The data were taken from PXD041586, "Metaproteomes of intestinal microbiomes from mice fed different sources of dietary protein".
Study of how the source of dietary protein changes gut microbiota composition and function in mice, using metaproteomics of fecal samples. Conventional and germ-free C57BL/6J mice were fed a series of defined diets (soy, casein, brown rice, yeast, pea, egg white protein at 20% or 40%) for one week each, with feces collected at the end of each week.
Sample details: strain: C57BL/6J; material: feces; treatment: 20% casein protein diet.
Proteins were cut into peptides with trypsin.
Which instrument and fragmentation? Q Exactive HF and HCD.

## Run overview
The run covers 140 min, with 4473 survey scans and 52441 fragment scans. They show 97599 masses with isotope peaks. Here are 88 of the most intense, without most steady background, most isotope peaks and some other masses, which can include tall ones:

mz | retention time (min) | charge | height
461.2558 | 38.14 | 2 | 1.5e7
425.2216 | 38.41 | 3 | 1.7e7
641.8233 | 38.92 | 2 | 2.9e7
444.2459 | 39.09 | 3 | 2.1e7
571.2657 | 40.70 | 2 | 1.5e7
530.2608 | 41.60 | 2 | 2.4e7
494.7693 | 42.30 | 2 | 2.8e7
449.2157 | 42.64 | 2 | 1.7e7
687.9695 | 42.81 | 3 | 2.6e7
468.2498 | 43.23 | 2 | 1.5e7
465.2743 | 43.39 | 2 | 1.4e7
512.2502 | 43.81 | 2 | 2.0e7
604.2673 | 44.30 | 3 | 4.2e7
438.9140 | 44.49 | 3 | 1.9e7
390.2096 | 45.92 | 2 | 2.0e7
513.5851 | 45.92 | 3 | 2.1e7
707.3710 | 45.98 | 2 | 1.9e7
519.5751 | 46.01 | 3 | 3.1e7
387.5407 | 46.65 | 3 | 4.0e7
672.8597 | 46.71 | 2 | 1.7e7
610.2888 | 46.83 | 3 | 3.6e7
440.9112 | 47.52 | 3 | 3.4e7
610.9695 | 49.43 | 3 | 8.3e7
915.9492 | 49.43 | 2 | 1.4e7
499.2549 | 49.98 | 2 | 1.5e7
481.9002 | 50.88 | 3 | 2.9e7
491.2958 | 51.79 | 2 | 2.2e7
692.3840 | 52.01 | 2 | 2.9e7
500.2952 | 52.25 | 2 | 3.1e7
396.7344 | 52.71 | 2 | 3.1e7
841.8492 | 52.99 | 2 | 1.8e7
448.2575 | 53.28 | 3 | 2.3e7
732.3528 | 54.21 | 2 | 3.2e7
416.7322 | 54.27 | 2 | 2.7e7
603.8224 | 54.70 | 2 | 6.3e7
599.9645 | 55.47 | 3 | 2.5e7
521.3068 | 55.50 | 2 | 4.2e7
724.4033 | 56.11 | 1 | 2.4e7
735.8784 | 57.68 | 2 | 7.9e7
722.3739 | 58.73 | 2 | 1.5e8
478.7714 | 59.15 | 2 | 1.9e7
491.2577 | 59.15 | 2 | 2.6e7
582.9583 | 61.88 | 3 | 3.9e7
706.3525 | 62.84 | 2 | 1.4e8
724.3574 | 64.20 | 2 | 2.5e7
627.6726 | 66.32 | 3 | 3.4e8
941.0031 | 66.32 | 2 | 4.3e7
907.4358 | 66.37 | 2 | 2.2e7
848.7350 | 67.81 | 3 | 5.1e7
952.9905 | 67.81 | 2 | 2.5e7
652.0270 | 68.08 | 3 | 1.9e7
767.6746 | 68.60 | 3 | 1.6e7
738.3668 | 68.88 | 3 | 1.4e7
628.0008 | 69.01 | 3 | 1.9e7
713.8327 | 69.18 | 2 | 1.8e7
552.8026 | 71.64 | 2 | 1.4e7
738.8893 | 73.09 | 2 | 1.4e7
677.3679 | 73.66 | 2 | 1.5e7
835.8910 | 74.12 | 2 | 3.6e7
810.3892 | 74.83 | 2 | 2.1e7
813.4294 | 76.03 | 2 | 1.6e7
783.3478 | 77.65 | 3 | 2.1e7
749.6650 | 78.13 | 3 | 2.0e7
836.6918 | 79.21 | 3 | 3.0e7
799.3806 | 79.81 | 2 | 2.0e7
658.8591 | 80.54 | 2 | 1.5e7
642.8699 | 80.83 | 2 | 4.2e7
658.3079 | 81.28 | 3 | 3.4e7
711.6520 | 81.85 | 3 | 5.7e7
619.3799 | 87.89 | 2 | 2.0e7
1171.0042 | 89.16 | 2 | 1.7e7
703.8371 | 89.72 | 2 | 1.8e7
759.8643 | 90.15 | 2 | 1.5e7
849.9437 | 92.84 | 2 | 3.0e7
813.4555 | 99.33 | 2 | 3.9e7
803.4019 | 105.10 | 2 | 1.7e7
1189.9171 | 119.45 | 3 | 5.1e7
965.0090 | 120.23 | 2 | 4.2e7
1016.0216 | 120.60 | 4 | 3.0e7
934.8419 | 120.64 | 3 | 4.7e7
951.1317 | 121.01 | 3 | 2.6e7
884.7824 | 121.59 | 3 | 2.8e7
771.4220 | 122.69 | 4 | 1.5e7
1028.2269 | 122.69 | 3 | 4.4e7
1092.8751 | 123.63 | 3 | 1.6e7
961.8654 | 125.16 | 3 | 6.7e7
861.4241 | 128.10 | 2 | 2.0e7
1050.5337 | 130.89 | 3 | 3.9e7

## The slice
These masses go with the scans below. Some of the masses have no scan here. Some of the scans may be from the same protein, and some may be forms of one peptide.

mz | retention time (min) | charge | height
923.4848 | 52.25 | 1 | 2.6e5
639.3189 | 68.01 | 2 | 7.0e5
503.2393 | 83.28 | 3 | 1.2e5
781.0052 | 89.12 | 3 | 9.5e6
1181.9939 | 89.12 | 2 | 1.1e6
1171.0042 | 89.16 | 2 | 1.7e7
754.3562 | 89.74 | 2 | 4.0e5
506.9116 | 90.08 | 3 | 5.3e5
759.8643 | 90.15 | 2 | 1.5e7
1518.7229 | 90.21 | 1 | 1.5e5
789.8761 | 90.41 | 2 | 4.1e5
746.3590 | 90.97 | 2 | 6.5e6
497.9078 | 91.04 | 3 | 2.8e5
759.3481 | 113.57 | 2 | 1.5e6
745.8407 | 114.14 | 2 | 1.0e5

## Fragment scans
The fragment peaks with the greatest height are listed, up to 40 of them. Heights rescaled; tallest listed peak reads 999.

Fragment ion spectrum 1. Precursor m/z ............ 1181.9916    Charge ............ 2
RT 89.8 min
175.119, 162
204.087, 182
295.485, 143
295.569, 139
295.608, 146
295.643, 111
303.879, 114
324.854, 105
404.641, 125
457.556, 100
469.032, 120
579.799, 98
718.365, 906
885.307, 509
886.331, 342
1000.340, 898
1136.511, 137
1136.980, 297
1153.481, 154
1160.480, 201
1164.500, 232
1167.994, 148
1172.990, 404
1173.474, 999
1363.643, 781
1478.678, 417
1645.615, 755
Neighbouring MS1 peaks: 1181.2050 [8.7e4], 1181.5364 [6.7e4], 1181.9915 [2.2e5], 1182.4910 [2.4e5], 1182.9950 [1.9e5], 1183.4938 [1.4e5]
Ion assignments: 175.119 [y1 +R], 718.365 [y6], 1363.643 [y12], 1478.678 [y13 +D], 1153.481 [y20^2], 885.307 [b8], 1000.340 [b9 +D], 1645.615 [b15], 1172.990 [precursor-H2O^2], 1173.474 [precursor-NH3^2]
Candidates:
  GSWGTVC[+57.0215]DDSWGISDANVVC[+57.0215]R + a sodium ion in place of a proton (+21.982 Da) (site open) - very low

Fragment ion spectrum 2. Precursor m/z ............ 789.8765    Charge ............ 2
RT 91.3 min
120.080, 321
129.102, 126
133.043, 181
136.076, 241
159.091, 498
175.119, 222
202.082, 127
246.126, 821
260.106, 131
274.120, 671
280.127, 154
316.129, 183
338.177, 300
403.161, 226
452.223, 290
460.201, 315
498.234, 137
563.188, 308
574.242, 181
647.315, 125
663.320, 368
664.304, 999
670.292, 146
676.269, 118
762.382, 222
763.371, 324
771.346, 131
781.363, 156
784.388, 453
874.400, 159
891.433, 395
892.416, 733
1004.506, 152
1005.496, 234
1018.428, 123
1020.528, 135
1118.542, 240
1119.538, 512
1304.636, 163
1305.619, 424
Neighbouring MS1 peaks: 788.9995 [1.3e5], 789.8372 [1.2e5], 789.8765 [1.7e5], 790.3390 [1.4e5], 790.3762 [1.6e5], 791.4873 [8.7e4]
Ion assignments: 175.119 [y1 +R], 338.177 [y2 +Y], 452.223 [y3 +N], 664.304 [y5 +PN[+0.9840]], 763.371 [y6 +V], 892.416 [y7 +E], 1005.496 [y8 +I], 1119.538 [y9 +N], 1305.619 [y10 +W], 274.120 [b2 +C[+57.0215]L], 460.201 [b3 +W], 574.242 [b4 +N], 874.400 [y7-H2O], 133.043 [a1], 246.126 [a2], 781.363 [precursor-NH3^2], 136.076 [immonium Y], 159.091 [immonium W]
Candidates:
  C[+57.0215]LWNIEVPN[+0.9840]NYR - fairly high

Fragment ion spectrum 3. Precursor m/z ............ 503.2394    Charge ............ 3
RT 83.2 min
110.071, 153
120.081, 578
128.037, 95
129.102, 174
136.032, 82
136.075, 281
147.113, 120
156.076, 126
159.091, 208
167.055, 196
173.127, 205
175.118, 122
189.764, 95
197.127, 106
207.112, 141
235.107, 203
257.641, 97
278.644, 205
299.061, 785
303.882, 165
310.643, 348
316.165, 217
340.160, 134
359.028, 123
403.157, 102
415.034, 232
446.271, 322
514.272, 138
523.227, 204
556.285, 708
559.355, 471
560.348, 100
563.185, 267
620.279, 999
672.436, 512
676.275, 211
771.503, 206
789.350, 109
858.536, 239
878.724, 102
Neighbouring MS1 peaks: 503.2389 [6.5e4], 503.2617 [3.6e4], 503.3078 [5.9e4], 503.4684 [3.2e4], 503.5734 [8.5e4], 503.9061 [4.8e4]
Ion assignments: 175.118 [y1 +R], 523.227 [y4 +SM[+15.9949]N], 620.279 [y5 +P], 310.643 [y5^2], 563.185 [b4], 676.275 [b5 +I], 789.350 [b6 +L], 556.285 [y5-CH4SO], 278.644 [y5-CH4SO^2], 403.157 [internal SWE], 159.091 [immonium W]
Candidates:
  C[+57.0215]SWEILVPSM[+15.9949]NR - high

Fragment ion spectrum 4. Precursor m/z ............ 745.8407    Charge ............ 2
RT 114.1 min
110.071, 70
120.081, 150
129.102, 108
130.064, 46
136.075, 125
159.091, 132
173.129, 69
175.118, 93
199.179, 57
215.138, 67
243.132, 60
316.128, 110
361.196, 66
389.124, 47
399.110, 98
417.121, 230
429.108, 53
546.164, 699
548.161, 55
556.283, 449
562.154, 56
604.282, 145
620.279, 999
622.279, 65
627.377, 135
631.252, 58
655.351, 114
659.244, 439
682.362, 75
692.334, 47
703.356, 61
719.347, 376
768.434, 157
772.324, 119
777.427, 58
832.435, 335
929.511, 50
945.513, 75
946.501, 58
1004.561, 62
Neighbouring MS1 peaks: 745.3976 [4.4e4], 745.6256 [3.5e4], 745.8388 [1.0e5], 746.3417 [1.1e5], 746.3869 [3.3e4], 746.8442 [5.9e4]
Against scan 3, this peptide measures about 17.03 Da lighter. Recurring here: scan 3's y1 and y5. Moved by the same mass: scan 3's b4 to 546.164, b5 to 659.244, b6 to 772.324.
Ion assignments: 175.118 [y1 +R], 620.279 [y5], 719.347 [y6 +V], 832.435 [y7 +L], 945.513 [y8 +I], 417.121 [b3 +C[+39.9949]SW], 546.164 [b4 +E], 659.244 [b5 +I], 772.324 [b6 +L], 556.283 [y5-CH4SO], 655.351 [y6-CH4SO], 768.434 [y7-CH4SO], 399.110 [b3-H2O], 389.124 [a3], 631.252 [a5], 215.138 [internal EI-CO], 243.132 [internal EI], 316.128 [internal WE], 159.091 [immonium W]
Candidates:
  C[+39.9949]SWEILVPSM[+15.9949]NR - medium

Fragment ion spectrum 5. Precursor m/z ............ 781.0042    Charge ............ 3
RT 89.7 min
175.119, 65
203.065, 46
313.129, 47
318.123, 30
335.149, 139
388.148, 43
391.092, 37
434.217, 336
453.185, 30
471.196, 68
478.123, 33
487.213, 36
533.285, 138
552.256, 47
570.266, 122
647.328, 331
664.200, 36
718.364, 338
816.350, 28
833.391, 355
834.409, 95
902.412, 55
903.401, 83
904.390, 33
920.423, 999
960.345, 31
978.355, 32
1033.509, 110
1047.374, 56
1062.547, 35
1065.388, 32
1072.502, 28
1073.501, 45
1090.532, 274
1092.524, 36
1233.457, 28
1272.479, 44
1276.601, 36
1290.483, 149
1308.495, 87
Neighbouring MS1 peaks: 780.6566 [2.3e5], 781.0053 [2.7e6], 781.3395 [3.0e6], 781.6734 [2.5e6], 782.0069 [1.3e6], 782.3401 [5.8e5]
Ion assignments: 175.119 [y1 +R], 335.149 [y2 +C[+57.0215]], 434.217 [y3 +V], 533.285 [y4 +V], 647.328 [y5 +N], 718.364 [y6 +A], 833.391 [y7 +D], 920.423 [y8 +S], 1033.509 [y9 +I], 1090.532 [y10 +G], 1276.601 [y11 +W], 978.355 [b9], 1065.388 [b10 +S], 1308.495 [b12 +WG], 318.123 [y2-NH3], 902.412 [y8-H2O], 903.401 [y8-NH3], 1073.501 [y10-NH3], 313.129 [b3-H2O], 471.196 [b5-H2O], 570.266 [b6-H2O], 960.345 [b9-H2O], 1047.374 [b10-H2O], 1233.457 [b11-H2O], 1290.483 [b12-H2O], 203.065 [internal DS], 388.148 [internal SDAN], 391.092 [internal C[+57.0215]DD], 478.123 [internal C[+57.0215]DDS]
Candidates:
  GSWGTVC[+57.0215]DDSWGISDANVVC[+57.0215]R - high

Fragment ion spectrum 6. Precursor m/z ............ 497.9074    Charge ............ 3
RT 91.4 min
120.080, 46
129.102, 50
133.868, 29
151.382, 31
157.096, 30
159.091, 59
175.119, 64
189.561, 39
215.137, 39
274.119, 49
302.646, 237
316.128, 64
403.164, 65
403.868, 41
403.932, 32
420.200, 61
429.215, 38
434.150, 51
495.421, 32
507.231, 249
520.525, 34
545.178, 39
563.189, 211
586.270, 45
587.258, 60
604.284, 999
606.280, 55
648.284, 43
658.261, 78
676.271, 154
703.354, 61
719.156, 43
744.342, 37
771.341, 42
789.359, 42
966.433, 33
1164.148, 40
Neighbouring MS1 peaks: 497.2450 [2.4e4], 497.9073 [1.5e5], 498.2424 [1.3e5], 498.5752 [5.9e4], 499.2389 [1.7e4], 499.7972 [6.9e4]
Against scan 3, this peptide measures about 16.00 Da lighter. Shared peaks include scan 3's b4, b5, b6 and y1. Moved by the same mass, divided by the ion's charge: that scan's y4 to 507.231, y5 to 604.284, y5^2 to 302.646.
Ion assignments: 175.119 [y1 +R], 420.200 [y3 +MN], 507.231 [y4 +S], 604.284 [y5 +P], 302.646 [y5^2], 703.354 [y6 +V], 434.150 [b3 +C[+57.0215]SW], 563.189 [b4 +E], 676.271 [b5 +I], 789.359 [b6 +L], 586.270 [y5-H2O], 587.258 [y5-NH3], 545.178 [b4-H2O], 658.261 [b5-H2O], 771.341 [b6-H2O], 274.119 [internal SW], 316.128 [internal WE], 429.215 [internal WEI], 159.091 [immonium W]
Candidates:
  C[+57.0215]SWEILVPSMNR - high

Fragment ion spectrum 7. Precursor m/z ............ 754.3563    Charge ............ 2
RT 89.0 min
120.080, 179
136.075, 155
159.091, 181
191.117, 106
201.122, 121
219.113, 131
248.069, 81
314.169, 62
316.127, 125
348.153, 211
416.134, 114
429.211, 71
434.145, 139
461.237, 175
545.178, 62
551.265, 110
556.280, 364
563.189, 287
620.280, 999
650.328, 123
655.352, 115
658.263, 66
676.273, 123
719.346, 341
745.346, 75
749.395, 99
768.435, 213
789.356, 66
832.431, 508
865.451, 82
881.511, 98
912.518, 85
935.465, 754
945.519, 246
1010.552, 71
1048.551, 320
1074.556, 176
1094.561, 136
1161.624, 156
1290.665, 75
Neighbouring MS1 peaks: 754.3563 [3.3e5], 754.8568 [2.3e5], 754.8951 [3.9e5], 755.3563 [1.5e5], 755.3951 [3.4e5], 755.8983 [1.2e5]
The same neutral mass as scan 3, at another charge, but 6 min later. Shared peaks include that scan's b4, b5, b6 and y5.
Ion assignments: 620.280 [y5], 719.346 [y6 +V], 832.431 [y7 +L], 945.519 [y8 +I], 1074.556 [y9 +E], 248.069 [b2 +C[+57.0215]S], 434.145 [b3 +W], 563.189 [b4 +E], 676.273 [b5 +I], 789.356 [b6 +L], 556.280 [y5-CH4SO], 655.352 [y6-CH4SO], 768.435 [y7-CH4SO], 881.511 [y8-CH4SO], 1010.552 [y9-CH4SO], 416.134 [b3-H2O], 545.178 [b4-H2O], 658.263 [b5-H2O], 745.346 [precursor-H2O^2], 316.127 [internal WE], 429.211 [internal WEI], 159.091 [immonium W]
Candidates:
  C[+57.0215]SWEILVPSM[+15.9949]NR - high

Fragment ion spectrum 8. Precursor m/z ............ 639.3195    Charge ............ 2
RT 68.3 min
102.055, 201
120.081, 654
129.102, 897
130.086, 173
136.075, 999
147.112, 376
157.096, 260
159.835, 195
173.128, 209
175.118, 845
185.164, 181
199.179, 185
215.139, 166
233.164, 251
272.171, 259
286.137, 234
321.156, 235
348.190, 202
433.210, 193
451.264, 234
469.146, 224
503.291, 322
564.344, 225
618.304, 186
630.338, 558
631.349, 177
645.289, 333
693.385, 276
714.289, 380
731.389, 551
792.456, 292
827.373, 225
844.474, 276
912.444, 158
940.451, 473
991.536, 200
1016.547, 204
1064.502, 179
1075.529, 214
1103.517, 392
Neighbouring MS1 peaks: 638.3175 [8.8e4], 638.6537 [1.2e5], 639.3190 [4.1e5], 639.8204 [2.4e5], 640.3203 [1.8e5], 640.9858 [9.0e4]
Ion assignments: 175.118 [y1 +R], 451.264 [y3 +LY], 564.344 [y4 +I], 693.385 [y5 +E], 792.456 [y6 +V], 503.291 [y8^2 +GR], 714.289 [b6], 827.373 [b7 +I], 940.451 [b8 +L], 1103.517 [b9 +Y], 321.156 [y2-NH3], 469.146 [b4-NH3], 102.055 [immonium E], 136.075 [immonium Y]
Candidates:
  C[+39.9949]EGRVEILYR - medium

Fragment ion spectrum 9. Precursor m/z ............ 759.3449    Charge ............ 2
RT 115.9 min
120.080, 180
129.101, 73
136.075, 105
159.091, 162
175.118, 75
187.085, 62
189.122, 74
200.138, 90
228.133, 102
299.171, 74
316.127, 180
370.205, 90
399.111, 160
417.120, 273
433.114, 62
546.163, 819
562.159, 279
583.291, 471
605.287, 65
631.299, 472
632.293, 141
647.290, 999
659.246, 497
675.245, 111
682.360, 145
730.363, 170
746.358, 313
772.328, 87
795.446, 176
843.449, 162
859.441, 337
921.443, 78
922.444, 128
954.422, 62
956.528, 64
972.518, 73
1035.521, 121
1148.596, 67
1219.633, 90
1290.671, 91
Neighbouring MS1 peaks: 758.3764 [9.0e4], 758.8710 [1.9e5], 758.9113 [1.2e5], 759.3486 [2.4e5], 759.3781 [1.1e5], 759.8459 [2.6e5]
Ion assignments: 175.118 [y1 +R], 647.290 [y5], 746.358 [y6 +V], 859.441 [y7 +L], 972.518 [y8 +I], 417.120 [b3 +C[+39.9949]SW], 546.163 [b4 +E], 659.246 [b5 +I], 772.328 [b6 +L], 583.291 [y5-CH4SO], 682.360 [y6-CH4SO], 795.446 [y7-CH4SO], 399.111 [b3-H2O], 316.127 [internal WE], 159.091 [immonium W]
Candidates:
  C[+39.9949]SWEILVPNM[+15.9949]NR - medium

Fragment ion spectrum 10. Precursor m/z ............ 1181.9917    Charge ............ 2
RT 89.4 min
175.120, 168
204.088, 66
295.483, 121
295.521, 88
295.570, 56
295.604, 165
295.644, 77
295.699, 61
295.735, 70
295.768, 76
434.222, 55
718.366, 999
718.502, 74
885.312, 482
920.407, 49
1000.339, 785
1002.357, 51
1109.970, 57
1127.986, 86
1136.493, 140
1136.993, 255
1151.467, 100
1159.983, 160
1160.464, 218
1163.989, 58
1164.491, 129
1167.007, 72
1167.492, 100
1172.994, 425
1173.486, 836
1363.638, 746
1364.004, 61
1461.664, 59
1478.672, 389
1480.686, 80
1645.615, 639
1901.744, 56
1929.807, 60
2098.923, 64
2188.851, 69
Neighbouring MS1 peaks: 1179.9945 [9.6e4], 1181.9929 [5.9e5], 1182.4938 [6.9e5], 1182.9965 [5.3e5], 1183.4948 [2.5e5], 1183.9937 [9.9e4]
Ion assignments: none
Candidates: unknown

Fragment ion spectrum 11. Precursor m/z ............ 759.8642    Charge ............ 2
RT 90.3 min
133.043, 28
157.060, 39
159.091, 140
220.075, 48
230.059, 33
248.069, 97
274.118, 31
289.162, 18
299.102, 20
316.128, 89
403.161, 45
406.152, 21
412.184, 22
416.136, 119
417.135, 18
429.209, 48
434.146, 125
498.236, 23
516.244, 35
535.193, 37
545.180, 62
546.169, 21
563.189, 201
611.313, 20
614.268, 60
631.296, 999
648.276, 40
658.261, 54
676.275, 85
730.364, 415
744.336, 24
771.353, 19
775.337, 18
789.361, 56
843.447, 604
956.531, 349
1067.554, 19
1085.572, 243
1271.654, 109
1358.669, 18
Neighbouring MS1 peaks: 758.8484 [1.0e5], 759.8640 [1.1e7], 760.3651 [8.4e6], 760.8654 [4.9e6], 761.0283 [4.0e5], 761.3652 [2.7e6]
Ion assignments: 289.162 [y2 +NR], 631.296 [y5 +PNM], 730.364 [y6 +V], 843.447 [y7 +L], 956.531 [y8 +I], 1085.572 [y9 +E], 1271.654 [y10 +W], 248.069 [b2 +C[+57.0215]S], 434.146 [b3 +W], 563.189 [b4 +E], 676.275 [b5 +I], 789.361 [b6 +L], 614.268 [y5-NH3], 1067.554 [y9-H2O], 230.059 [b2-H2O], 416.136 [b3-H2O], 545.180 [b4-H2O], 658.261 [b5-H2O], 771.353 [b6-H2O], 133.043 [a1], 220.075 [a2], 406.152 [a3], 535.193 [a4], 648.276 [a5], 274.118 [internal SW], 316.128 [internal WE], 403.161 [internal SWE], 429.209 [internal WEI], 516.244 [internal SWEI], 159.091 [immonium W]
Candidates:
  C[+57.0215]SWEILVPNMNR - high

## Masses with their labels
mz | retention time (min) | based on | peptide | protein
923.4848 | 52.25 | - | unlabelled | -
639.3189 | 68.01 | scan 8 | C[+39.9949]EGRVEILYR (uncertain) | Dmbt1, if the peptide is right
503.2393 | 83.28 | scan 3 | C[+57.0215]SWEILVPSM[+15.9949]NR | Dmbt1
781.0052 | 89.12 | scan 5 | GSWGTVC[+57.0215]DDSWGISDANVVC[+57.0215]R | Dmbt1
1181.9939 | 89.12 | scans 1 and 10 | GSWGTVC[+57.0215]DDSWGISDANVVC[+57.0215]R with a sodium ion in place of a proton (+21.982 Da); the site is not settled (only a guess) | Dmbt1, if the peptide is right
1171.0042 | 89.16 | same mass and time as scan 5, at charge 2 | GSWGTVC[+57.0215]DDSWGISDANVVC[+57.0215]R | Dmbt1
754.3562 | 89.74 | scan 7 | C[+57.0215]SWEILVPSM[+15.9949]NR | Dmbt1
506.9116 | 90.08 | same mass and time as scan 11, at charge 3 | C[+57.0215]SWEILVPNMNR | Dmbt1
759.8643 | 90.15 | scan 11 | C[+57.0215]SWEILVPNMNR | Dmbt1
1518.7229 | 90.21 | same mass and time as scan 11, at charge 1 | C[+57.0215]SWEILVPNMNR | Dmbt1
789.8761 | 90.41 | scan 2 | C[+57.0215]LWNIEVPN[+0.9840]NYR | Dmbt1
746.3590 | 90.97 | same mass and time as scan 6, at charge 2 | C[+57.0215]SWEILVPSMNR | Dmbt1
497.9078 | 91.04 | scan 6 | C[+57.0215]SWEILVPSMNR | Dmbt1
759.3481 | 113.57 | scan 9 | C[+39.9949]SWEILVPNM[+15.9949]NR (uncertain) | Dmbt1, if the peptide is right
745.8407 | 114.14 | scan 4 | C[+39.9949]SWEILVPSM[+15.9949]NR (uncertain) | Dmbt1, if the peptide is right

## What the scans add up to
- Scans 2, 3, 5, 6, 7 and 11: 4 peptides of Scavenger receptor cysteine-rich domain-containing protein DMBT1 (Dmbt1, Q60997, Mus musculus). These scans cover residues 1165-1176, 1407-1418, 1529-1549 and 1659-1670 of its 2085 residues. Scans 1, 4, 8 and 9 may belong here too.